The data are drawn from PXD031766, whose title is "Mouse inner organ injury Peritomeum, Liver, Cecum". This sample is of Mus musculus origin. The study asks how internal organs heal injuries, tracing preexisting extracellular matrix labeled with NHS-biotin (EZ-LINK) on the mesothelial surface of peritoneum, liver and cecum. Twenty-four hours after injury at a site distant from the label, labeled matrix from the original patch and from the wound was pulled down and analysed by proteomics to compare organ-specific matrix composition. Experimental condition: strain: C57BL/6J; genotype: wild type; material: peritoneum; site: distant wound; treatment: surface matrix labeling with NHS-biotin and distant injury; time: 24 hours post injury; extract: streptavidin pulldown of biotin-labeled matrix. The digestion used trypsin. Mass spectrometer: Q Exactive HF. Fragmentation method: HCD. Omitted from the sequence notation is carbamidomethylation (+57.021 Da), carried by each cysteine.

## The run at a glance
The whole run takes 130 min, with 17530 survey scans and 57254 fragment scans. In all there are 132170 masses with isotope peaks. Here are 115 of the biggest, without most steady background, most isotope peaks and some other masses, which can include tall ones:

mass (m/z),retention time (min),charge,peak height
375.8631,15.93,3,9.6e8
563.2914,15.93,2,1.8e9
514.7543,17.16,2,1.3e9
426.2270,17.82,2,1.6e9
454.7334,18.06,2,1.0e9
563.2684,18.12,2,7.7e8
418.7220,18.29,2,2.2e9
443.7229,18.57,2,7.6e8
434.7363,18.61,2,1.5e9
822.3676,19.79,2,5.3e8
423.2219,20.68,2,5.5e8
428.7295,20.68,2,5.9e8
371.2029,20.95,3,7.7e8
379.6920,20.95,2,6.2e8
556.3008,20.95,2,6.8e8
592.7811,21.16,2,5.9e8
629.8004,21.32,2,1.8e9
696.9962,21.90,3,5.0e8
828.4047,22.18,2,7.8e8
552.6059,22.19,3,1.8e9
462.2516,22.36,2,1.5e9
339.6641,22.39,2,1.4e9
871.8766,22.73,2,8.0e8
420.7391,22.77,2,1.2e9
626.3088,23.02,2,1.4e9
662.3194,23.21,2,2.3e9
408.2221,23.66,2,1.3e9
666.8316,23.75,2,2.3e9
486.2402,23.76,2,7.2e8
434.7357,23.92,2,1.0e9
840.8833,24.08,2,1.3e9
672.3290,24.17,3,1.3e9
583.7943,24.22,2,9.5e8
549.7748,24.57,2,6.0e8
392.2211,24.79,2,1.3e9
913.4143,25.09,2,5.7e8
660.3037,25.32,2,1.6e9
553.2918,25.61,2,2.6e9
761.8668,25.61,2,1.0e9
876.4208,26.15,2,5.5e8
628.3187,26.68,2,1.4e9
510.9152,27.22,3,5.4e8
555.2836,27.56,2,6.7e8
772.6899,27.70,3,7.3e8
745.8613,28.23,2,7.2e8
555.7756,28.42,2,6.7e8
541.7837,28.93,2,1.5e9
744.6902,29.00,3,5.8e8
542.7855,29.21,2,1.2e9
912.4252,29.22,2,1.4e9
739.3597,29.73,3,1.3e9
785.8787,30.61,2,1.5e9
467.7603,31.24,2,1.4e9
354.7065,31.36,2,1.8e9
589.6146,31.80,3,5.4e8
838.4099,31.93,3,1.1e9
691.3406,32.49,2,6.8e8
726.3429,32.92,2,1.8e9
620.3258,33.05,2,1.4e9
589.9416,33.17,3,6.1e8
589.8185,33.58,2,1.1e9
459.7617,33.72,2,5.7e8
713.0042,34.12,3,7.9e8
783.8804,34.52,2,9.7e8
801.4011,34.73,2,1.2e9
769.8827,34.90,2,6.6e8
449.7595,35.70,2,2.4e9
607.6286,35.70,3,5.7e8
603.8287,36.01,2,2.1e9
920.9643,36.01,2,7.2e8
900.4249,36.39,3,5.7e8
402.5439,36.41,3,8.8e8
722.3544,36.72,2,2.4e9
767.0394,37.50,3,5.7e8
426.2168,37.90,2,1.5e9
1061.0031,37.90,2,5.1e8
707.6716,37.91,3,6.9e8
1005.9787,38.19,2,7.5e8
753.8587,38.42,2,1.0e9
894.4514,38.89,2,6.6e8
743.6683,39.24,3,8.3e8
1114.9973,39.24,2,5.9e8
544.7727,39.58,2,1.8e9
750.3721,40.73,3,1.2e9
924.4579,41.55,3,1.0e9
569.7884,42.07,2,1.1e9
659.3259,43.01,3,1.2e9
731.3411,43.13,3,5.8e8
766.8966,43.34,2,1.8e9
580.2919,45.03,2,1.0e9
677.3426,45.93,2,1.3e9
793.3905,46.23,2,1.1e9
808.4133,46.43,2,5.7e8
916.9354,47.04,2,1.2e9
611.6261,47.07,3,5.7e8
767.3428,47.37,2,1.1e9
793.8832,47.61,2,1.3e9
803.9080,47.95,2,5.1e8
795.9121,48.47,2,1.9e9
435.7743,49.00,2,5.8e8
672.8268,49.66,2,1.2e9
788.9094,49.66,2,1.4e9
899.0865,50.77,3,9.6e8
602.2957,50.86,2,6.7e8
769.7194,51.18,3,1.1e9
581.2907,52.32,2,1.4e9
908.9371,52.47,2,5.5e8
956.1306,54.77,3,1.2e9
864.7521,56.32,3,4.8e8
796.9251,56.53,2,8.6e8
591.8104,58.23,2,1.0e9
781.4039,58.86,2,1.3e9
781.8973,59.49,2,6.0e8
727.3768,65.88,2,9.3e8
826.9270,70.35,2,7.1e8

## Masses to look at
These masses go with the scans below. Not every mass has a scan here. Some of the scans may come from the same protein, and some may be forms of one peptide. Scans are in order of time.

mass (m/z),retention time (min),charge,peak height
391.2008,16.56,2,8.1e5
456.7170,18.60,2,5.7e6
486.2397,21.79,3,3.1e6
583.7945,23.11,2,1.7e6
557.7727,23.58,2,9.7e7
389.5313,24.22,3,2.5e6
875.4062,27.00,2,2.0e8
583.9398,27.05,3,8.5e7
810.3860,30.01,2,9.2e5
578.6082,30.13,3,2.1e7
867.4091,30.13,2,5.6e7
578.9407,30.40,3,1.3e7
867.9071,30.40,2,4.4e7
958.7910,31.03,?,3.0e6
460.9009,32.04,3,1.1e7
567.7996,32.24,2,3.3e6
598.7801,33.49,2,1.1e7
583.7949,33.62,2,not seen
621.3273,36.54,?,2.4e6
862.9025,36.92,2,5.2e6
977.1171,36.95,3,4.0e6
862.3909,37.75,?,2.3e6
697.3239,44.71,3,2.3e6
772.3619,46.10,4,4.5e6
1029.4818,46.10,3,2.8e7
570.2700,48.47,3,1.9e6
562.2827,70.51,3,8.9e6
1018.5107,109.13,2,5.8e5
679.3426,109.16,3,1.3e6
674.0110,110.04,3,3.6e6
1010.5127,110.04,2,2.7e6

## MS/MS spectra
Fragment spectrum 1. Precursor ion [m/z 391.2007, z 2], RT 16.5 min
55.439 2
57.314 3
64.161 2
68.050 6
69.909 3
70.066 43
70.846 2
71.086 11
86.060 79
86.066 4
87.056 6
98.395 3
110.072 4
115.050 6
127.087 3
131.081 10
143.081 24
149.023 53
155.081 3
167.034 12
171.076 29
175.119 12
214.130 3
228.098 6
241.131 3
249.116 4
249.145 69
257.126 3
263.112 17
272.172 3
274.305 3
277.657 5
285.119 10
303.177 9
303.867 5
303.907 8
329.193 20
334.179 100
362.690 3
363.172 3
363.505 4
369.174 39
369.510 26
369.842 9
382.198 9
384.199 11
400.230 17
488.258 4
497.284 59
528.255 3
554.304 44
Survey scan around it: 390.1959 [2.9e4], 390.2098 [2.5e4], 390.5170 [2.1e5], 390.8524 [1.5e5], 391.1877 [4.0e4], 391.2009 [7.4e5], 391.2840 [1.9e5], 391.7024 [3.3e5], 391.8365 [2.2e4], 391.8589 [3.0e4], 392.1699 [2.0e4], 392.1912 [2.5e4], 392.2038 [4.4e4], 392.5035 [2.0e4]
Explained peaks:
- 70.07: imm(P)
- 87.06: a2
- 115.05: b2
- 127.09: int GP-CO
- 143.08: int GP(ox)-CO
- 155.08: int GP
- 171.08: int GP(ox)
- 175.12: y1
- 228.10: b3
- 249.15: y5²⁺
- 257.13: a4
- 272.17: y2
- 277.66: y6²⁺
- 285.12: b4
- 329.19: y3
- 334.18: y7²⁺
- 362.69: y8²⁺
- 382.20: prec-H2O²⁺
- 400.23: y4
- 497.28: y5
- 554.30: y6
Candidate peptides:
#1 GGP(ox)GPAGPR: 0.90
From: Collagen alpha-1(III) chain (Col3a1, P08121)

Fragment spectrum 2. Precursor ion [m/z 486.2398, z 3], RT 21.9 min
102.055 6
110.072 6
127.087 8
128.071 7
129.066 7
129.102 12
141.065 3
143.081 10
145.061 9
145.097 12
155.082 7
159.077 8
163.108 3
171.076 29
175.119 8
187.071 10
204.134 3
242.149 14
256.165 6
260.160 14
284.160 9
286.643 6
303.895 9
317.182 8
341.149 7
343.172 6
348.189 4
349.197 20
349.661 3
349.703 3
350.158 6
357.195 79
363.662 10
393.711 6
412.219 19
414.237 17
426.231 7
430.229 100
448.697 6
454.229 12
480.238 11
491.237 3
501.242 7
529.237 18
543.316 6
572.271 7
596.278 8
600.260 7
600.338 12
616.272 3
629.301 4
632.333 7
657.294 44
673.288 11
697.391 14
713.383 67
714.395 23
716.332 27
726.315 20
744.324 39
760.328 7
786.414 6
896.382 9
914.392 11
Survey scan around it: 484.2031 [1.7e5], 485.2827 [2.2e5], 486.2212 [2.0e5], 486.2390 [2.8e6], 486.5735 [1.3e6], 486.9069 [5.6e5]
Explained peaks:
- 102.06: imm(E)
- 129.07: int AG
- 129.10: y1-H2O
- 143.08: int P(ox)G-CO
- 145.06: int GS
- 159.08: a2
- 171.08: int P(ox)G
- 187.07: b2
- 242.15: y2-H2O
- 260.16: y2
- 284.16: int P(ox)GI
- 317.18: y3
- 343.17: b3
- 357.20: y7²⁺
- 363.66: b8-H2O²⁺
- 412.22: y4-H2O
- 430.23: y4
- 448.70: b10-H2O²⁺
- 454.23: int P(ox)GIP(ox)G
- 480.24: prec-H2O³⁺
- 501.24: a5
- 529.24: b5
- 543.32: y5
- 600.34: y6
- 629.30: a7
- 657.29: b7
- 713.38: y7
- 716.33: a8
- 726.32: b8-H2O
- 744.32: b8
- 896.38: b10-H2O
- 914.39: b10
Candidate peptides:
#1 GERGEAGSP(ox)GIP(ox)GP(ox)K: 0.75
From: Collagen alpha-1(III) chain (Col3a1, P08121), if the peptide is right

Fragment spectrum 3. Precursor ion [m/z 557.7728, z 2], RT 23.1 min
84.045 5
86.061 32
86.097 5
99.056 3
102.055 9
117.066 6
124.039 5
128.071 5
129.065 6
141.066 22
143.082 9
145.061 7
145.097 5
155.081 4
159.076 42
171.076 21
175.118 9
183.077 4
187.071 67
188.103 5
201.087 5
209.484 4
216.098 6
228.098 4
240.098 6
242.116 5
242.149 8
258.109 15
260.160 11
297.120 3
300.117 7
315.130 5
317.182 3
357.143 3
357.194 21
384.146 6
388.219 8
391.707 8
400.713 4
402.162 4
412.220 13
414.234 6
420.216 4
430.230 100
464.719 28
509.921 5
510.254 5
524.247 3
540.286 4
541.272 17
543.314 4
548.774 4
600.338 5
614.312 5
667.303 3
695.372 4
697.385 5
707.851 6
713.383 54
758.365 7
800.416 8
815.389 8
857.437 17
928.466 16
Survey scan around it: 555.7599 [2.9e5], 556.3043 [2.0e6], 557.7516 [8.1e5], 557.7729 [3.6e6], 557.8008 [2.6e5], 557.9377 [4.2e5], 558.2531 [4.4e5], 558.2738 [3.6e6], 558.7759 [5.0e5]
Explained peaks:
- 84.05: imm(E-H2O)
- 86.10: imm(L/I)
- 102.06: imm(E)
- 117.07: int GS-CO
- 129.07: int AG
- 143.08: int P(ox)G-CO
- 145.06: int GS
- 159.08: a2
- 171.08: int P(ox)G
- 183.08: int EA-H2O
- 187.07: b2
- 201.09: int EA
- 216.10: int AGS
- 240.10: b3-H2O
- 242.15: y2-H2O
- 258.11: b3
- 260.16: y2
- 297.12: b4-H2O
- 315.13: b4
- 317.18: y3
- 357.19: y7²⁺
- 391.71: y8-H2O²⁺
- 400.71: y8²⁺
- 402.16: b5
- 412.22: y4-H2O
- 420.22: y9-H2O²⁺
- 430.23: y4
- 543.31: y5
- 600.34: y6
- 667.30: b8-H2O
- 713.38: y7
- 800.42: y8
- 857.44: y9
- 928.47: y10
Candidate peptides:
#1 GEAGSP(ox)GIP(ox)GP(ox)K: 0.75
From: Collagen alpha-1(III) chain (Col3a1, P08121), if the peptide is right

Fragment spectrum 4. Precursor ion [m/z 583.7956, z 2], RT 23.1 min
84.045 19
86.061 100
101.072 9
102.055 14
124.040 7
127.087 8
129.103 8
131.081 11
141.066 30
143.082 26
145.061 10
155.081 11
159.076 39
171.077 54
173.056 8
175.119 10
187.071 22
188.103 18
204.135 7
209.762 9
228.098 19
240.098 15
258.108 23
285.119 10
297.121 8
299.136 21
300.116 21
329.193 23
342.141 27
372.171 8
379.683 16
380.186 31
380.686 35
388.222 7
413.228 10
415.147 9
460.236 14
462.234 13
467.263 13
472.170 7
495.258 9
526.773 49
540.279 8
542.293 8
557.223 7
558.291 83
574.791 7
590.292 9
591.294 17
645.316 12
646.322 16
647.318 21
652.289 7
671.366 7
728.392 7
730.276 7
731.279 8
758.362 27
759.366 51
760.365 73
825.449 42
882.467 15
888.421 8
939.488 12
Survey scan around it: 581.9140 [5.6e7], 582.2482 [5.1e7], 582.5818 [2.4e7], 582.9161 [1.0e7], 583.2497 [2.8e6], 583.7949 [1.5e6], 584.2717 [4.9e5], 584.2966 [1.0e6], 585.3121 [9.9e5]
Explained peaks:
- 129.10: y1-H2O
- 204.14: y2
- 228.10: b3
- 285.12: b4
- 299.14: int GP(ox)AG
- 342.14: b5
- 388.22: y4
- 413.23: y9²⁺
- 495.26: int P(ox)GGPGL
- 526.77: y12²⁺
- 558.29: y6
- 574.79: prec-H2O²⁺
- 591.29: b8-H2O
- 671.37: y7
- 728.39: y8
- 825.45: y9
- 882.47: y10
- 939.49: y11
Candidate peptides:
#1 GGP(ox)GGPGLP(ox)GP(ox)AGK: 0.75
From: Collagen alpha-1(III) chain (Col3a1, P08121), if the peptide is right

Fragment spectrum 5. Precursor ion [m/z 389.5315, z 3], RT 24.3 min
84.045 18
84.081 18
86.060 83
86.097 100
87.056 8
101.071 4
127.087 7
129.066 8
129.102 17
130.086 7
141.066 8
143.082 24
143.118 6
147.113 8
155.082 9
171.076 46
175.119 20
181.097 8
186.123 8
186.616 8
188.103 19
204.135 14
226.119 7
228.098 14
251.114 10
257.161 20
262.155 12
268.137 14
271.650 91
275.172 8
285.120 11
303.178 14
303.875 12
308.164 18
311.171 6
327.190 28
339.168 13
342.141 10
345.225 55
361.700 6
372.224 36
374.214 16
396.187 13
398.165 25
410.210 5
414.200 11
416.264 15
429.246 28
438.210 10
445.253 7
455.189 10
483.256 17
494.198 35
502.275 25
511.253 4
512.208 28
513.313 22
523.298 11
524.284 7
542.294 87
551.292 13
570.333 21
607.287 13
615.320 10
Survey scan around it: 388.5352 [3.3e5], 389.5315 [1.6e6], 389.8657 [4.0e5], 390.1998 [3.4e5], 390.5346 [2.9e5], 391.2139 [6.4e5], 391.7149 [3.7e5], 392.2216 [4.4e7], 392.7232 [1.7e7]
Explained peaks:
- 84.08: imm(K-NH3)
- 86.10: imm(L/I)
- 87.06: a2
- 101.07: int AG-CO
- 127.09: int GP-CO
- 129.07: int AG
- 129.10: y1-H2O
- 130.09: y1-NH3
- 143.08: int GP(ox)-CO
- 147.11: y1
- 155.08: int GP
- 171.08: int GP(ox)
- 186.12: y2-H2O
- 186.62: y4²⁺
- 204.14: y2
- 226.12: int GPA
- 228.10: b3
- 257.16: y3-H2O
- 271.65: y6²⁺
- 275.17: y3
- 285.12: b4
- 339.17: int P(ox)GPA
- 342.14: b5
- 372.22: y4
- 396.19: int P(ox)GPAG
- 398.17: int P(ox)GGP(ox)G
- 429.25: y5
- 455.19: b6
- 494.20: b7-H2O
- 511.25: int P(ox)GGP(ox)GL
- 512.21: b7
- 542.29: y6
- 607.29: b8-H2O
Candidate peptides:
#1 GGP(ox)GGP(ox)GLP(ox)GPAGK: 0.70
From: Collagen alpha-1(III) chain (Col3a1, P08121), if the peptide is right

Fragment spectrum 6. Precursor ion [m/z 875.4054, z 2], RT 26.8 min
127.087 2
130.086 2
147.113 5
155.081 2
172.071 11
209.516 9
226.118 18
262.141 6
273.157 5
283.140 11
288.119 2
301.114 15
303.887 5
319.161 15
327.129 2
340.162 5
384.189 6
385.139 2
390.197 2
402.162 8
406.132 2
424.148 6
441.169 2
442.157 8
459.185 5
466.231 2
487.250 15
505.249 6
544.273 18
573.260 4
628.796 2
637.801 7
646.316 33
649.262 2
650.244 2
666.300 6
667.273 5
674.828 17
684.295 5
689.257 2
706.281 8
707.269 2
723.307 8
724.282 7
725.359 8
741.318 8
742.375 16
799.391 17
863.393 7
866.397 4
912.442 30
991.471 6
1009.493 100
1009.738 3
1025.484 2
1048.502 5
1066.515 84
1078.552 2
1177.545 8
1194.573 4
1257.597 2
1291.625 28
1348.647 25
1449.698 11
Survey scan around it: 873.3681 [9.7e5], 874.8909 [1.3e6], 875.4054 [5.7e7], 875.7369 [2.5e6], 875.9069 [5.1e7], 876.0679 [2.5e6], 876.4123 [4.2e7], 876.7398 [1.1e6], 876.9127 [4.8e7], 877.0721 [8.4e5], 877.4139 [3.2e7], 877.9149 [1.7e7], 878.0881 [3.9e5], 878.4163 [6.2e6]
Explained peaks:
- 127.09: int GP-CO
- 130.09: y1-NH3
- 147.11: y1
- 155.08: int GP
- 172.07: b2
- 226.12: int PQ
- 262.14: y2
- 283.14: int GPQ
- 288.12: int GET
- 301.11: b3
- 319.16: y3
- 340.16: int GPQG
- 384.19: int TGPQ
- 385.14: b4-NH3
- 390.20: y4
- 402.16: b4
- 441.17: b5-H2O
- 442.16: b5-NH3
- 459.19: b5
- 466.23: int PP(ox)GPT
- 487.25: y5
- 505.25: y11²⁺
- 544.27: y6
- 637.80: y14-NH3²⁺
- 646.32: y14²⁺
- 667.27: b7-NH3
- 674.83: y15²⁺
- 684.30: b7
- 723.31: b8-H2O
- 724.28: b8-NH3
- 741.32: b8
- 742.38: y8
- 799.39: y9
- 866.40: prec-H2O²⁺
- 912.44: y10
- 1009.49: y11
- 1048.50: y12-H2O
- 1066.52: y12
- 1177.55: y13-NH3
- 1194.57: y13
- 1291.63: y14
- 1348.65: y15
- 1449.70: y16
Candidate peptides:
#1 NGETGPQGPP(ox)GPTGPAGDK: 0.90
From: Collagen alpha-1(III) chain (Col3a1, P08121)

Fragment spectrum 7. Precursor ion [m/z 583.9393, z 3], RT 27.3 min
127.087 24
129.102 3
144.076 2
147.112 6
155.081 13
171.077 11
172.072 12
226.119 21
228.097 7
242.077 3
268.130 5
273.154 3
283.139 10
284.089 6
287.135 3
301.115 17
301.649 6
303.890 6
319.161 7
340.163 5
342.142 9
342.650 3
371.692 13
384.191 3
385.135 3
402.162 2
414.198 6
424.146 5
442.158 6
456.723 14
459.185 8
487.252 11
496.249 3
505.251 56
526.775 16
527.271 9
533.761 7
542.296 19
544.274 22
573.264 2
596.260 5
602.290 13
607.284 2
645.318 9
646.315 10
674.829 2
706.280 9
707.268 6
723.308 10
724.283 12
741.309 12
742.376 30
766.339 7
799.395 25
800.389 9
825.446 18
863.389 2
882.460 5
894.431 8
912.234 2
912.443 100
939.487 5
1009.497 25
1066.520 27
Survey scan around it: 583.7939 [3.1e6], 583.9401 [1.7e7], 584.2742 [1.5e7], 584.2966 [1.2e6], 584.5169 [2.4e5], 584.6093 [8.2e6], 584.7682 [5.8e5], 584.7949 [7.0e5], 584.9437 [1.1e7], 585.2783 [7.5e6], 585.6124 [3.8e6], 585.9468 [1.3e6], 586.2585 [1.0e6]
Same neutral mass as scan 6, in a different charge state and at about the same time. The peaks in common include that scan's y8, y9, y10, y11, y11²⁺, y12, y14²⁺ and y15²⁺.
Explained peaks:
- 127.09: int GP-CO
- 129.10: y1-H2O
- 144.08: a2
- 147.11: y1
- 155.08: int GP
- 171.08: int P(ox)G
- 172.07: b2
- 226.12: int PQ
- 268.13: int GPP(ox)
- 283.14: int GPQ
- 284.09: b3-NH3
- 301.12: b3
- 319.16: y3
- 340.16: int GPQG
- 371.69: y8²⁺
- 384.19: int TGPQ
- 385.14: b4-NH3
- 402.16: b4
- 442.16: b5-NH3
- 456.72: y10²⁺
- 459.19: b5
- 487.25: y5
- 496.25: y11-H2O²⁺
- 505.25: y11²⁺
- 533.76: y12²⁺
- 544.27: y6
- 645.32: y7
- 646.32: y14²⁺
- 674.83: y15²⁺
- 723.31: b8-H2O
- 742.38: y8
- 799.40: y9
- 894.43: y10-H2O
- 912.44: y10
- 1009.50: y11
- 1066.52: y12
Candidate peptides:
#1 NGETGPQGPP(ox)GPTGPAGDK: 0.90
From: Collagen alpha-1(III) chain (Col3a1, P08121)

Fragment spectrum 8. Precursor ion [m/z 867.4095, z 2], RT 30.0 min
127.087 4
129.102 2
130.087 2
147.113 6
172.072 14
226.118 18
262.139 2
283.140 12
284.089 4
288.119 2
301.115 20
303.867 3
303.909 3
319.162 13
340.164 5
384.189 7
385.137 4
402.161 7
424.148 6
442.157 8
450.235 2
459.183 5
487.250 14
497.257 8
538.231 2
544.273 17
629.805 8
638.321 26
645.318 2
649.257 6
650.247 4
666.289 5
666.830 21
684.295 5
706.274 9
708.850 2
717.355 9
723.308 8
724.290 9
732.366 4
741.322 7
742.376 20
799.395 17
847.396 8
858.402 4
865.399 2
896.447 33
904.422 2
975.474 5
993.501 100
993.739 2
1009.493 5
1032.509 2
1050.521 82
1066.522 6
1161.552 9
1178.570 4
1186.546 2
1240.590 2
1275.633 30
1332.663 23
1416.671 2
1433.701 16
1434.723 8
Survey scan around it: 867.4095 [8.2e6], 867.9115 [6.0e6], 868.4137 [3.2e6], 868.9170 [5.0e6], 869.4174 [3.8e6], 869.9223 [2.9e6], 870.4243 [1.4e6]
Relative to scan 7, this peptide measures about 15.99 Da lighter. Recurring here: that scan's b5, y1, y3, y5, y6, y7, y8 and y9. Shifted by that mass, divided by the ion's charge: that scan's y10 to 896.45, y11 to 993.50, y11²⁺ to 497.26, y12 to 1050.52, y14²⁺ to 638.32.
Explained peaks:
- 129.10: y1-H2O
- 130.09: y1-NH3
- 147.11: y1
- 172.07: b2
- 226.12: int PQ
- 262.14: y2
- 283.14: int GPQ
- 284.09: b3-NH3
- 288.12: int GET
- 301.12: b3
- 319.16: y3
- 340.16: int GPQG
- 384.19: int TGPQ
- 385.14: b4-NH3
- 402.16: b4
- 442.16: b5-NH3
- 450.24: int PPGPT
- 459.18: b5
- 487.25: y5
- 497.26: y11²⁺
- 538.23: b6-H2O
- 544.27: y6
- 629.81: y14-NH3²⁺
- 638.32: y14²⁺
- 645.32: y7
- 666.29: b7-H2O
- 666.83: y15²⁺
- 684.30: b7
- 717.36: y16²⁺
- 723.31: b8-H2O
- 724.29: b8-NH3
- 741.32: b8
- 742.38: y8
- 799.40: y9
- 858.40: prec-H2O²⁺
- 896.45: y10
- 993.50: y11
- 1032.51: y12-H2O
- 1050.52: y12
- 1161.55: y13-NH3
- 1178.57: y13
- 1275.63: y14
- 1332.66: y15
- 1416.67: y16-NH3
- 1433.70: y16
Candidate peptides:
#1 NGETGPQGPPGPTGPAGDK: 0.99
From: Collagen alpha-1(III) chain (Col3a1, P08121)

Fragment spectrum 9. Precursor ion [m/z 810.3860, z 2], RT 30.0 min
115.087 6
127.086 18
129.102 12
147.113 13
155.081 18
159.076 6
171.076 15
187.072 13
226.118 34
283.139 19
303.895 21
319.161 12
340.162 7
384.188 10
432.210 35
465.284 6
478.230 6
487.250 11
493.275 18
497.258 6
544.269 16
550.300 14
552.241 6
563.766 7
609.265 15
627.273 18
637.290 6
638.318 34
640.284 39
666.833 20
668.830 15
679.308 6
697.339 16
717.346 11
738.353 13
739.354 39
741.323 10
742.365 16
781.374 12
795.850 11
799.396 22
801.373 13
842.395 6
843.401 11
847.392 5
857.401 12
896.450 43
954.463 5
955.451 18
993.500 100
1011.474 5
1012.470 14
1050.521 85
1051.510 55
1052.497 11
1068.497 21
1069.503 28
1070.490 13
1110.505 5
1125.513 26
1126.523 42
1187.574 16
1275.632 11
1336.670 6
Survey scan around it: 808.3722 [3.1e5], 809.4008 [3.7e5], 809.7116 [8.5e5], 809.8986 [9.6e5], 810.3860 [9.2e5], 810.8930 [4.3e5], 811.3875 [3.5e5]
Against scan 8, this peptide measures about 114.05 Da lighter. Shared peaks include scan 8's y10, y11, y11²⁺, y12, y14, y14²⁺, y15²⁺ and y16²⁺. Shifted by that mass: that scan's b3 to 187.07 (b2 here), b8 to 627.27 (b7 here).
Explained peaks:
- 127.09: int GP-CO
- 129.10: y1-H2O
- 147.11: y1
- 155.08: int GP
- 159.08: a2
- 187.07: b2
- 226.12: int PQ
- 283.14: int GPQ
- 319.16: y3
- 340.16: int GPQG
- 384.19: int TGPQ
- 487.25: y5
- 497.26: y11²⁺
- 544.27: y6
- 552.24: b6-H2O
- 609.27: b7-H2O
- 627.27: b7
- 638.32: y14²⁺
- 666.83: y15²⁺
- 717.35: y16²⁺
- 742.37: y8
- 781.37: y9-H2O
- 799.40: y9
- 801.37: prec-H2O²⁺
- 896.45: y10
- 993.50: y11
- 1050.52: y12
- 1275.63: y14
Candidate peptides:
#1 GETGPQGPPGPTGPAGDK: 0.99
From: Collagen alpha-1(III) chain (Col3a1, P08121)

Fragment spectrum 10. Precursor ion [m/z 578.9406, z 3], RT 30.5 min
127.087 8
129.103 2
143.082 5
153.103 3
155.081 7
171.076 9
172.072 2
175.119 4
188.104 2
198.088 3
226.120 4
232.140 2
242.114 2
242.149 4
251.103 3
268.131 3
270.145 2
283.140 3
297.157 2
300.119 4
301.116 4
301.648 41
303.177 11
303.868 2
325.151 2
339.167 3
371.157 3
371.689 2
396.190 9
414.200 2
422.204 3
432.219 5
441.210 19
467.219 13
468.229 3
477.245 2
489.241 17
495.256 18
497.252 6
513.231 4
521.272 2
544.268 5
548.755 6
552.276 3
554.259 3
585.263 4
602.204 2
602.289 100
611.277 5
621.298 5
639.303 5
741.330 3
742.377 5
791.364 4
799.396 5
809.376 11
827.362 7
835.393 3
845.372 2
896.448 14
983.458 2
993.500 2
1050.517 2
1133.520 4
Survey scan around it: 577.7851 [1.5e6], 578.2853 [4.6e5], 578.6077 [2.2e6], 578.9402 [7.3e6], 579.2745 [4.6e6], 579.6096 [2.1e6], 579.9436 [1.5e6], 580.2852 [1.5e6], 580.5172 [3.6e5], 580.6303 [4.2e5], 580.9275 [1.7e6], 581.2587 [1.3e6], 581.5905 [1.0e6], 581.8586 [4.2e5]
Explained peaks:
- 129.10: y1-H2O
- 172.07: b2
- 301.12: b3
- 371.69: y8²⁺
- 497.25: y11²⁺
- 544.27: y6
- 741.33: b8
- 742.38: y8
- 799.40: y9
- 896.45: y10
- 993.50: y11
- 1050.52: y12
Candidate peptides:
#1 NGETGPQGPPGPTGPAGDK selected as M+1: 0.90
From: Collagen alpha-1(III) chain (Col3a1, P08121)

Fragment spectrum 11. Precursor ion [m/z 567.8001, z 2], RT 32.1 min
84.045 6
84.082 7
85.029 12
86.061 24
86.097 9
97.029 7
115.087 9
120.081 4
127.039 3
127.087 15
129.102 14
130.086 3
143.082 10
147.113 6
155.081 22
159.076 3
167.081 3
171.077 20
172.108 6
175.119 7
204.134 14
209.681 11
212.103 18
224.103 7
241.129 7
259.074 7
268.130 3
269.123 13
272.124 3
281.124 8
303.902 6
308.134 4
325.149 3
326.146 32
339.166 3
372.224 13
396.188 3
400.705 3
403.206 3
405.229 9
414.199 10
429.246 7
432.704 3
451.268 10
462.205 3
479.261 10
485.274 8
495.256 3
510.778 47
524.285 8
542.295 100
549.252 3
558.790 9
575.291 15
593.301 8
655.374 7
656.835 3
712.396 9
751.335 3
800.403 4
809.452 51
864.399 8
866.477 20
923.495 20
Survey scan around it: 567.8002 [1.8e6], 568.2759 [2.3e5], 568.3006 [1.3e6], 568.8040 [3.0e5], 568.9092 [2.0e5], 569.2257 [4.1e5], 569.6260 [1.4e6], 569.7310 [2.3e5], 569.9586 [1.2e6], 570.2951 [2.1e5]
Explained peaks:
- 84.08: imm(K-NH3)
- 86.10: imm(L/I)
- 127.09: int GP-CO
- 129.10: y1-H2O
- 130.09: y1-NH3
- 143.08: int P(ox)G-CO
- 147.11: y1
- 155.08: int GP
- 171.08: int P(ox)G
- 204.13: y2
- 212.10: b3
- 241.13: a4
- 268.13: int P(ox)GP
- 269.12: b4
- 308.13: b5-H2O
- 326.15: b5
- 339.17: int P(ox)GPA
- 372.22: y4
- 396.19: int P(ox)GPAG
- 405.23: y9²⁺
- 429.25: y5
- 462.21: b7-H2O
- 479.26: int PGGPGL
- 510.78: y12²⁺
- 542.30: y6
- 558.79: prec-H2O²⁺
- 575.29: b8-H2O
- 593.30: b8
- 655.37: y7
- 712.40: y8
- 809.45: y9
- 866.48: y10
- 923.50: y11
Candidate peptides:
#1 GGPGGPGLP(ox)GPAGK: 0.75
From: Collagen alpha-1(III) chain (Col3a1, P08121), if the peptide is right

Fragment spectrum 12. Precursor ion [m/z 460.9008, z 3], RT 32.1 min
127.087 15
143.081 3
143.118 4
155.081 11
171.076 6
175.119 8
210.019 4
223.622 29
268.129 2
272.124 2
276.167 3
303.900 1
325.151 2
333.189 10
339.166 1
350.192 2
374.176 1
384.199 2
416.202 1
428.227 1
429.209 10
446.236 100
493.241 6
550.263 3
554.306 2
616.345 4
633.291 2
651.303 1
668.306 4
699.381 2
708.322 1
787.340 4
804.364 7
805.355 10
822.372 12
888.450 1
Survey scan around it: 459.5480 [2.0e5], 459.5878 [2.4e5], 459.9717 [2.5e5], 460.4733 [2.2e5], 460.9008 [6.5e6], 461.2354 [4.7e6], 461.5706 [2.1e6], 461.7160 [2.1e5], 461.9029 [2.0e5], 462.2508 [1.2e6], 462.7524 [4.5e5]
Explained peaks:
- 127.09: a2
- 143.08: int P(ox)G-CO
- 155.08: b2
- 171.08: int P(ox)G
- 175.12: y1
- 223.62: y4²⁺
- 268.13: b3
- 272.12: int P(ox)GT
- 276.17: y2
- 325.15: b4
- 333.19: y3
- 339.17: int P(ox)GPA
- 428.23: y4-H2O
- 429.21: y4-NH3
- 446.24: y4
- 493.24: b6
- 550.26: b7
- 616.35: y6
- 651.30: b8
- 804.36: b10-H2O
- 805.36: b10-NH3
- 822.37: b10
- 888.45: y9
Candidate peptides:
#1 GPP(ox)GPAGTNGIP(ox)GTR: 0.70
From: Collagen alpha-1(III) chain (Col3a1, P08121), if the peptide is right

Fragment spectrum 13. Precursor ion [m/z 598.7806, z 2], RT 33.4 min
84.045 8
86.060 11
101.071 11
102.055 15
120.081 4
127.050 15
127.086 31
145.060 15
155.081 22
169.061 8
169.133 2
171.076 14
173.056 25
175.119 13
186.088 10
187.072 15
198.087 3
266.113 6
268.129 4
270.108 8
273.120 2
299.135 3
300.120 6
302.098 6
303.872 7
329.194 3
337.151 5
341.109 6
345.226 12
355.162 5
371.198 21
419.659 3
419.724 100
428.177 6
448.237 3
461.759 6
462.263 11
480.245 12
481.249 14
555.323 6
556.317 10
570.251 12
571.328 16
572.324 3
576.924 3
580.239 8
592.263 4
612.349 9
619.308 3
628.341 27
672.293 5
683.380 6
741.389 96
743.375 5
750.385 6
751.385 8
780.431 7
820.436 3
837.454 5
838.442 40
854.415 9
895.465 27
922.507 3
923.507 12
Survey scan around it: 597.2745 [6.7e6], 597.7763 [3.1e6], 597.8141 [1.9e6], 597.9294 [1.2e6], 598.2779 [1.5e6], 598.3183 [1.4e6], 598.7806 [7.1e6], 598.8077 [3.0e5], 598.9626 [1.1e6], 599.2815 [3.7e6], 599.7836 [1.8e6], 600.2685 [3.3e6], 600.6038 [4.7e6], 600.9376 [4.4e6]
Explained peaks:
- 84.05: imm(E-H2O)
- 102.06: imm(E)
- 127.09: int GP-CO
- 145.06: a2
- 155.08: int GP
- 169.06: int EG-H2O
- 171.08: int P(ox)G
- 173.06: b2
- 175.12: y1
- 187.07: int EG
- 268.13: int GPP(ox)
- 302.10: b3
- 341.11: b4-H2O
- 345.23: y3
- 371.20: y7²⁺
- 419.72: y8²⁺
- 448.24: y9²⁺
- 628.34: y6
- 741.39: y7
- 820.44: y8-H2O
- 838.44: y8
- 895.47: y9
Candidate peptides:
#1 GDEGPP(ox)GPEGLR: 0.90
From: Collagen alpha-1(VI) chain (Col6a1, Q04857)

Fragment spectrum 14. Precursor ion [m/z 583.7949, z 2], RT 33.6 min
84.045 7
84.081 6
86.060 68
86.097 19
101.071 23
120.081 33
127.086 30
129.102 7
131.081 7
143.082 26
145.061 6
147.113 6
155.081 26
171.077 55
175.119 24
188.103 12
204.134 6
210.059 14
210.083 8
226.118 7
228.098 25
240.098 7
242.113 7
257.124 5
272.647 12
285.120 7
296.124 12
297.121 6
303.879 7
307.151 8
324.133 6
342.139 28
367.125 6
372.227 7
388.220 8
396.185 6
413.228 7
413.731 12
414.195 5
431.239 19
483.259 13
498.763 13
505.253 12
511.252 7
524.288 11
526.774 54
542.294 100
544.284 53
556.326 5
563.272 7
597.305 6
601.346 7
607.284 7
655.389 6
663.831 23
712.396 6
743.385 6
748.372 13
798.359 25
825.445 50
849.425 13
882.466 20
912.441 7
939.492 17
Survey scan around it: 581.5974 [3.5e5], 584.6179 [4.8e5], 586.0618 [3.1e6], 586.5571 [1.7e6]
Explained peaks:
- 84.08: imm(K-NH3)
- 86.10: imm(L/I)
- 129.10: y1-H2O
- 147.11: y1
- 204.13: y2
- 210.08: b3-H2O
- 226.12: int GPA
- 228.10: b3
- 257.12: a4
- 285.12: b4
- 324.13: b5-H2O
- 342.14: b5
- 372.23: y4
- 413.23: y9²⁺
- 511.25: int P(ox)GGP(ox)GL
- 526.77: y12²⁺
- 542.29: y6
- 607.28: b8-H2O
- 655.39: y7
- 712.40: y8
- 825.45: y9
- 882.47: y10
- 939.49: y11
Candidate peptides:
#1 GGP(ox)GGP(ox)GLP(ox)GPAGK: 0.65
#2 GGP(ox)GGP(ox)GLPGP(ox)AGK: 0.05
From: Collagen alpha-1(III) chain (Col3a1, P08121), if the peptide is right

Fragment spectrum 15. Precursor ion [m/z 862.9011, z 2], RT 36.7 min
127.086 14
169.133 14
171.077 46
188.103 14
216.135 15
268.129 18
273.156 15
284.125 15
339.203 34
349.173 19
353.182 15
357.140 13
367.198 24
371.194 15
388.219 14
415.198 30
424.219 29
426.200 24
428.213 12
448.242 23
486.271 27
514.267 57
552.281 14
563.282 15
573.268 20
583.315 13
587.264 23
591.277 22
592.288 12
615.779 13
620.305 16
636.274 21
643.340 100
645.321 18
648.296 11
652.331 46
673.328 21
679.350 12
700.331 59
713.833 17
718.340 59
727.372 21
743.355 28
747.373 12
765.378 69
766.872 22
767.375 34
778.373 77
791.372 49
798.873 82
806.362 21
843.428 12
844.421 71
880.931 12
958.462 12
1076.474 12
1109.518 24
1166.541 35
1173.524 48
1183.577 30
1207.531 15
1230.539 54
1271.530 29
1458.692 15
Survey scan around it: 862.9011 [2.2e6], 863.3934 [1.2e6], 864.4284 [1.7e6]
Explained peaks:
- 552.28: b7
- 587.26: y11²⁺
- 615.78: y12²⁺
- 713.83: y14²⁺
- 727.37: y7-CH4SO
- 766.87: y16-CH4SO²⁺
- 767.38: y16-CH4SO²⁺ isotope
- 791.37: y7
- 798.87: y16²⁺
- 1076.47: y10
- 1109.52: y11-CH4SO
- 1166.54: y12-CH4SO
- 1173.52: y11
- 1230.54: y12
Candidate peptides:
#1 GAP(ox)GPVGPP(ox)GDP(ox)GLM(ox)GER: 0.40
From: Collagen alpha-1(VI) chain (Col6a1, Q04857), if the peptide is right

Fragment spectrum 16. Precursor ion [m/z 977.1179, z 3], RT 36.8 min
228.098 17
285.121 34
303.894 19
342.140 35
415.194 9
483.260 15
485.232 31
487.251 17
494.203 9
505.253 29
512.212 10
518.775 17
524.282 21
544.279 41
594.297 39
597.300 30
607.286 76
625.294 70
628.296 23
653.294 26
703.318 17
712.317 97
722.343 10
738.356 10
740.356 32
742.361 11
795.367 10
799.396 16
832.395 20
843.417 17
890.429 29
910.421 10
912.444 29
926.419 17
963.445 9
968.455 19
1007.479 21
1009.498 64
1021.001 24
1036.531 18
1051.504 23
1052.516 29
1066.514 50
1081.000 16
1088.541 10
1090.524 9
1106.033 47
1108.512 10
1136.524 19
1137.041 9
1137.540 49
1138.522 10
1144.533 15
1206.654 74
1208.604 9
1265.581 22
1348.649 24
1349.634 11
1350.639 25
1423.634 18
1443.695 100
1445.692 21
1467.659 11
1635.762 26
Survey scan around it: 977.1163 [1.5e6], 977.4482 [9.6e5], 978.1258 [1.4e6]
Explained peaks:
- 228.10: b3
- 285.12: b4
- 342.14: b5
- 487.25: y5
- 494.20: b7-H2O
- 505.25: y11²⁺
- 512.21: b7
- 544.28: y6
- 597.30: a8
- 607.29: b8-H2O
- 625.29: b8
- 628.30: y7-NH3
- 795.37: b10
- 799.40: y9
- 912.44: y10
- 1009.50: y11
- 1066.51: y12
- 1144.53: y25-NH3²⁺
Candidate peptides:
#1 GGP(ox)GGP(ox)GLP(ox)GP(ox)AGKNGETGP(ox)QGPP(ox)GPTGPAGDK: 0.35
From: Collagen alpha-1(III) chain (Col3a1, P08121), if the peptide is right

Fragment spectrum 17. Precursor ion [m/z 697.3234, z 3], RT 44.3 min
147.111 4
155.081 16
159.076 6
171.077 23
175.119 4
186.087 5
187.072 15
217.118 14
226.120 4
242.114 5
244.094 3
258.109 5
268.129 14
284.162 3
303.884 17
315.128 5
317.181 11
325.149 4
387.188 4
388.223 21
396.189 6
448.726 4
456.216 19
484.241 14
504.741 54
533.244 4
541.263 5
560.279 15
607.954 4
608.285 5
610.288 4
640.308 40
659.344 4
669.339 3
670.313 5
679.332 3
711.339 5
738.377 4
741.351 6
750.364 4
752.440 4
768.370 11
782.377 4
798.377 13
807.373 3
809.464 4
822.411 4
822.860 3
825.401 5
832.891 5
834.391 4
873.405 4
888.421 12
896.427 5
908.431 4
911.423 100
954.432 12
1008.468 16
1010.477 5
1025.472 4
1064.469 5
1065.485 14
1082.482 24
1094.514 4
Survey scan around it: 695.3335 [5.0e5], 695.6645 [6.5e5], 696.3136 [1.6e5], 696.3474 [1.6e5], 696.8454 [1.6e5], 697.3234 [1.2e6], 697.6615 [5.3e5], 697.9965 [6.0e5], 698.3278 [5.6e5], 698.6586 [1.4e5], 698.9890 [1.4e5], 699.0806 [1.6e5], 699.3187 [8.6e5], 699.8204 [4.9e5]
Explained peaks:
- 147.11: y1
- 159.08: a2
- 187.07: b2
- 258.11: b3
- 315.13: b4
- 456.22: y8²⁺
- 541.26: y10²⁺
- 679.33: b15-H2O²⁺
- 782.38: y15²⁺
- 798.38: b17²⁺
- 822.41: y16-NH3²⁺
- 888.42: y17²⁺
- 908.43: y18-NH3²⁺
- 911.42: y8
- 1008.47: y20-NH3²⁺
Candidate peptides:
#1 GEAGDPGRPGDLGPVGYQGM(diox)K: 0.25
From: Collagen alpha-1(VI) chain (Col6a1, Q04857), if the peptide is right

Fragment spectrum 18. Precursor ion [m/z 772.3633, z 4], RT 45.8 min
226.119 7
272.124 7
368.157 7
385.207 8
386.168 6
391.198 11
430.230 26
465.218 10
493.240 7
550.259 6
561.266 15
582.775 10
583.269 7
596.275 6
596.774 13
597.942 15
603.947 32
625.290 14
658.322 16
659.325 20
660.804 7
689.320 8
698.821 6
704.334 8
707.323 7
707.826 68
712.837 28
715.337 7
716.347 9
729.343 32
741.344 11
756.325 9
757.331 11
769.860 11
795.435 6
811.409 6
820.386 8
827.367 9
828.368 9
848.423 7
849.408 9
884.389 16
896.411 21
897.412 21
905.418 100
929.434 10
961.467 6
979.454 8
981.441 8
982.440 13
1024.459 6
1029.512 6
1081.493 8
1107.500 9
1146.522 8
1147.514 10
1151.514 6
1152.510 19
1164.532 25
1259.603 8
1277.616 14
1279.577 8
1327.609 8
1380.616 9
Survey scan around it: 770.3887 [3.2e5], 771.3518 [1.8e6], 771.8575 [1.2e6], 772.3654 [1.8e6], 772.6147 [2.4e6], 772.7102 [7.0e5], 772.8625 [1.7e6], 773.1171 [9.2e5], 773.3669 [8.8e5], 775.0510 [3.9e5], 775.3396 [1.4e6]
Explained peaks:
- 226.12: int PQ
- 272.12: int P(ox)GT
- 385.21: int IP(ox)GT
- 386.17: int P(ox)GTGG
- 430.23: y4
- 493.24: int PP(ox)GPQ
- 550.26: int PP(ox)GPQG
- 603.95: y19³⁺
- 712.84: y14²⁺
- 729.34: y7
- 741.34: y15²⁺
- 769.86: y16²⁺
- 820.39: y17²⁺
- 896.41: y19-H2O²⁺
- 905.42: y19²⁺
- 979.45: b11
- 1107.50: b12
- 1146.52: b13-H2O
- 1147.51: b13-NH3
- 1164.53: b13
- 1259.60: b14-H2O
- 1277.62: b14
- 1327.61: y13
Candidate peptides:
#1 GDSGPP(ox)GPQGLQGIP(ox)GTGGPP(ox)GENGKP(ox)GEP(ox)GP(ox)K: 0.35
From: Collagen alpha-1(III) chain (Col3a1, P08121), if the peptide is right

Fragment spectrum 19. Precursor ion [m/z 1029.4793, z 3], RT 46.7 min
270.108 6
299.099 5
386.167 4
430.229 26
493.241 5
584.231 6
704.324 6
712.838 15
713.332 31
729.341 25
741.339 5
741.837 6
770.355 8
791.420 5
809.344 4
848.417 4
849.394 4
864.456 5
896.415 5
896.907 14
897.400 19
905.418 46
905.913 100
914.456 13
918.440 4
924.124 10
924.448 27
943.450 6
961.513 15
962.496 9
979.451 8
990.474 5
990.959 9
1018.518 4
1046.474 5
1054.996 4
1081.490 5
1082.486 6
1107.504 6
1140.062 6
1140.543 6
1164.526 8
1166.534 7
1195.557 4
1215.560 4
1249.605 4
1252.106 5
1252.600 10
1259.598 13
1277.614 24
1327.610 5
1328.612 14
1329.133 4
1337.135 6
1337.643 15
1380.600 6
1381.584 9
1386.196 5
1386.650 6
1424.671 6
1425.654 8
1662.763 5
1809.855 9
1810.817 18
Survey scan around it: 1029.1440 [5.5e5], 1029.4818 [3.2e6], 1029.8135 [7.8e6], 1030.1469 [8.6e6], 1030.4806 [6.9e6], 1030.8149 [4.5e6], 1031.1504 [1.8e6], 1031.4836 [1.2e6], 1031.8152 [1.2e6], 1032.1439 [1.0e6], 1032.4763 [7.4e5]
Explained peaks:
- 299.10: b4-H2O
- 386.17: int P(ox)GTGG
- 430.23: y4
- 493.24: int PP(ox)GPQ
- 584.23: b7
- 704.32: y14-NH3²⁺
- 712.84: y14²⁺
- 729.34: y7
- 741.34: y15²⁺
- 741.84: y15²⁺ isotope
- 809.34: b9
- 896.42: y19-H2O²⁺
- 896.91: y19-NH3²⁺
- 905.42: y19²⁺
- 905.91: y19²⁺ isotope
- 914.46: y9
- 979.45: b11
- 990.47: y21²⁺
- 1107.50: b12
- 1164.53: b13
- 1252.11: y26²⁺
- 1252.60: y26²⁺ isotope
- 1259.60: b14-H2O
- 1277.61: b14
- 1327.61: y13
- 1328.61: y28-NH3²⁺
- 1337.14: y28²⁺
- 1337.64: y28²⁺ isotope
- 1424.67: y14
- 1662.76: b19
Candidate peptides:
#1 GDSGPP(ox)GPQGLQGIP(ox)GTGGPP(ox)GENGKP(ox)GEP(ox)GP(ox)K: 0.40
From: Collagen alpha-1(III) chain (Col3a1, P08121), if the peptide is right

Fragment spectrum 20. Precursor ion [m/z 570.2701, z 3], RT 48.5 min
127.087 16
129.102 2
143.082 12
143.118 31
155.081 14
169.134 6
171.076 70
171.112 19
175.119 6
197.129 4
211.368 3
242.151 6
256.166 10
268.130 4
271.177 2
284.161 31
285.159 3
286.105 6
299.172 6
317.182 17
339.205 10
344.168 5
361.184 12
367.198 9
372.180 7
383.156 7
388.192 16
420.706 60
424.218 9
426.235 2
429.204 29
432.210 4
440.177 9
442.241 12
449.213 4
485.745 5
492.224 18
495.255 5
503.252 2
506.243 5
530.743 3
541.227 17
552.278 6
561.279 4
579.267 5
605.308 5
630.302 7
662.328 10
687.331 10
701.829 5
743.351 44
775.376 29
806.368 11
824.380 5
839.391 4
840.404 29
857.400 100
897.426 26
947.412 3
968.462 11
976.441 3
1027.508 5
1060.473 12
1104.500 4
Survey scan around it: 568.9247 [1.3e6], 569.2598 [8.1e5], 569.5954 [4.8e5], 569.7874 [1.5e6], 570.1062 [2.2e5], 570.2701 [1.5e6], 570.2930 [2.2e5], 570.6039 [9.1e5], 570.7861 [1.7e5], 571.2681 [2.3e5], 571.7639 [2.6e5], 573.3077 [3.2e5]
Explained peaks:
- 175.12: y1
- 361.18: y3
- 388.19: y7²⁺
- 492.22: y4
- 495.26: b6
- 530.74: y10²⁺
- 552.28: b7
- 579.27: y11²⁺
- 605.31: y5
- 662.33: y6
- 775.38: y7
- 1060.47: y10
- 1104.50: b13
Candidate peptides:
#1 GAP(ox)GPVGPP(ox)GDP(ox)GLMGER: 0.70
From: Collagen alpha-1(VI) chain (Col6a1, Q04857), if the peptide is right

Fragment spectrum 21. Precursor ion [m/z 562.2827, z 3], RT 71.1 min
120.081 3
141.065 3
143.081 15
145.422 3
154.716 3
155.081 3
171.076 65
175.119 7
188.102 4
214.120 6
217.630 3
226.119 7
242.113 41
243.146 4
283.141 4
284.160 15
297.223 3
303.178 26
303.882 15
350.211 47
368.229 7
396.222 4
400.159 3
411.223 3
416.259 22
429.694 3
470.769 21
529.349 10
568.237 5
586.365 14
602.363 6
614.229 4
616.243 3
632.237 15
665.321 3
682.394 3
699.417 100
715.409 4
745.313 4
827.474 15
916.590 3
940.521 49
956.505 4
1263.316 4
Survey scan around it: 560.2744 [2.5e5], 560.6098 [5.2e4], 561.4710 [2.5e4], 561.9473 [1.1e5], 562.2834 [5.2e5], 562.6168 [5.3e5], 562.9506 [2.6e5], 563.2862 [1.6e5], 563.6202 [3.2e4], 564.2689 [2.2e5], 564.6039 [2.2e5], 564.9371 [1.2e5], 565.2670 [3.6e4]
Explained peaks:
- 143.08: int GP(ox)-CO
- 171.08: int GP(ox)
- 175.12: y1
- 242.11: int GP(ox)A
- 284.16: int GIP(ox)
- 303.18: y3
- 350.21: y7²⁺
- 416.26: y4
- 470.77: y10²⁺
- 529.35: y5
- 568.24: b7-CH4SO
- 586.37: y6
- 614.23: b7-H2O
- 632.24: b7
- 682.39: y7-NH3
- 699.42: y7
- 745.31: b8
- 827.47: y9
- 940.52: y10
Candidate peptides:
#1 GEM(ox)GP(ox)AGIP(ox)GAP(ox)GLIGAR: 0.70
From: Collagen alpha-1(III) chain (Col3a1, P08121), if the peptide is right

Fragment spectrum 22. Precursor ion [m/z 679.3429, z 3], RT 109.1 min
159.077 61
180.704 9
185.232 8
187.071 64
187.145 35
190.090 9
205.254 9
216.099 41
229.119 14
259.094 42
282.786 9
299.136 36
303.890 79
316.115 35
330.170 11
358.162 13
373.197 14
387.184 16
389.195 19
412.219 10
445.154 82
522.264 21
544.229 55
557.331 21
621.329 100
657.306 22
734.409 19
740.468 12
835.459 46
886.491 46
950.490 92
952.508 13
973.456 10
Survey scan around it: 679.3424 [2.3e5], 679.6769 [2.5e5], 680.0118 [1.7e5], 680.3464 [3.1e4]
Explained peaks:
- 159.08: a2
- 187.07: b2
- 216.10: int SQ
- 229.12: int EV
- 259.09: int EE
- 316.12: b3
- 330.17: int TID
- 358.16: int EEV
- 445.15: b4
- 522.26: y4
- 544.23: b5
- 557.33: y5-CH4SO
- 621.33: y5
- 657.31: b6
- 734.41: y6
- 835.46: y7
- 886.49: y8-CH4SO
- 950.49: y8
- 973.46: b9
Candidate peptides:
#1 DAEEVISQTIDTIVDM(ox)IK: 0.99
From: Collagen alpha-1(VI) chain (Col6a1, Q04857)

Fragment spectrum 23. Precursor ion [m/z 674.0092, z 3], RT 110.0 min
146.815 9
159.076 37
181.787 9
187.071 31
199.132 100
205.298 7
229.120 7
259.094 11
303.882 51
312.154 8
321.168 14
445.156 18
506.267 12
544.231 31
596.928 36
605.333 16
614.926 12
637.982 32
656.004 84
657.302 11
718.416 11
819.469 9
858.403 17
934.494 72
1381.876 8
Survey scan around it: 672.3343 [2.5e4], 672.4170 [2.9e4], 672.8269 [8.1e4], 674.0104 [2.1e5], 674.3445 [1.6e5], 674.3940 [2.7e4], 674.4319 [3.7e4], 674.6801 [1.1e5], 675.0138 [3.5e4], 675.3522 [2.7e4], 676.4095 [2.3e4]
Compared with scan 22, this peptide measures about 16.00 Da lighter. The peaks in common include that scan's b2, b4, b5 and b6. Moved by the same mass: scan 22's y4 to 506.27, y5 to 605.33, y6 to 718.42, y7 to 819.47, y8 to 934.49.
Explained peaks:
- 159.08: a2
- 187.07: b2
- 445.16: b4
- 506.27: y4
- 544.23: b5
- 605.33: y5
- 657.30: b6
- 718.42: y6
- 819.47: y7
- 934.49: y8
Candidate peptides:
#1 DAEEVISQTIDTIVDMIK: 0.99
From: Collagen alpha-1(VI) chain (Col6a1, Q04857)

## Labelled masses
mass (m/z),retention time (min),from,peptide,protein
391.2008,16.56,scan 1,GGP(ox)GPAGPR,Col3a1
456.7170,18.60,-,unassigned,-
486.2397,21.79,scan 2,GERGEAGSP(ox)GIP(ox)GP(ox)K (uncertain),"Col3a1, if the peptide is right"
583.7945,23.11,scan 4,GGP(ox)GGPGLP(ox)GP(ox)AGK (uncertain),"Col3a1, if the peptide is right"
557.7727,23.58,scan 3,GEAGSP(ox)GIP(ox)GP(ox)K (uncertain),"Col3a1, if the peptide is right"
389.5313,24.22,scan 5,GGP(ox)GGP(ox)GLP(ox)GPAGK (uncertain),"Col3a1, if the peptide is right"
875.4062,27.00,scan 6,NGETGPQGPP(ox)GPTGPAGDK,Col3a1
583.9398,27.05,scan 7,NGETGPQGPP(ox)GPTGPAGDK,Col3a1
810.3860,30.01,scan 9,GETGPQGPPGPTGPAGDK,Col3a1
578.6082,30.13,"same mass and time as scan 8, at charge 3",NGETGPQGPPGPTGPAGDK,Col3a1
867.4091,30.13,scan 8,NGETGPQGPPGPTGPAGDK,Col3a1
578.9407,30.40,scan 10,NGETGPQGPPGPTGPAGDK selected as M+1,Col3a1
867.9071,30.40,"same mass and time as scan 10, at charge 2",NGETGPQGPPGPTGPAGDK selected as M+1,Col3a1
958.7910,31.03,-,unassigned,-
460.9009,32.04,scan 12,GPP(ox)GPAGTNGIP(ox)GTR (uncertain),"Col3a1, if the peptide is right"
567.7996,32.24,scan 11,GGPGGPGLP(ox)GPAGK (uncertain),"Col3a1, if the peptide is right"
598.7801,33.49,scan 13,GDEGPP(ox)GPEGLR,Col6a1
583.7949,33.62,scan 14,GGP(ox)GGP(ox)GLP(ox)GPAGK (uncertain),"Col3a1, if the peptide is right"
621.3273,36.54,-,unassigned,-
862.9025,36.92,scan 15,GAP(ox)GPVGPP(ox)GDP(ox)GLM(ox)GER (only a guess),"Col6a1, if the peptide is right"
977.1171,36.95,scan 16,GGP(ox)GGP(ox)GLP(ox)GP(ox)AGKNGETGP(ox)QGPP(ox)GPTGPAGDK (only a guess),"Col3a1, if the peptide is right"
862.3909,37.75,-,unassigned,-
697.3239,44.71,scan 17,GEAGDPGRPGDLGPVGYQGM(diox)K (only a guess),"Col6a1, if the peptide is right"
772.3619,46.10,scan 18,GDSGPP(ox)GPQGLQGIP(ox)GTGGPP(ox)GENGKP(ox)GEP(ox)GP(ox)K (only a guess),"Col3a1, if the peptide is right"
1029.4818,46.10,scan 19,GDSGPP(ox)GPQGLQGIP(ox)GTGGPP(ox)GENGKP(ox)GEP(ox)GP(ox)K (only a guess),"Col3a1, if the peptide is right"
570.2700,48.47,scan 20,GAP(ox)GPVGPP(ox)GDP(ox)GLMGER (uncertain),"Col6a1, if the peptide is right"
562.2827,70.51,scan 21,GEM(ox)GP(ox)AGIP(ox)GAP(ox)GLIGAR (uncertain),"Col3a1, if the peptide is right"
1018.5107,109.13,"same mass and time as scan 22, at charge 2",DAEEVISQTIDTIVDM(ox)IK,Col6a1
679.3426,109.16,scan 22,DAEEVISQTIDTIVDM(ox)IK,Col6a1
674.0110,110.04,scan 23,DAEEVISQTIDTIVDMIK,Col6a1
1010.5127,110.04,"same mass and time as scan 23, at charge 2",DAEEVISQTIDTIVDMIK,Col6a1

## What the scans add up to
- Scans 1, 6, 7, 8, 9 and 10: 3 peptides of Collagen alpha-1(III) chain (Col3a1, P08121). These scans cover residues 509-517 and 610-628 of its 1464 residues. Scans 2, 3, 4, 5, 11, 12, 14, 16, 18, 19 and 21 may belong here too.
- Scans 13, 22 and 23: 2 peptides of Collagen alpha-1(VI) chain (Col6a1, Q04857). These scans cover residues 222-239 and 478-489 of its 1025 residues. Scans 15, 17 and 20 may belong here too.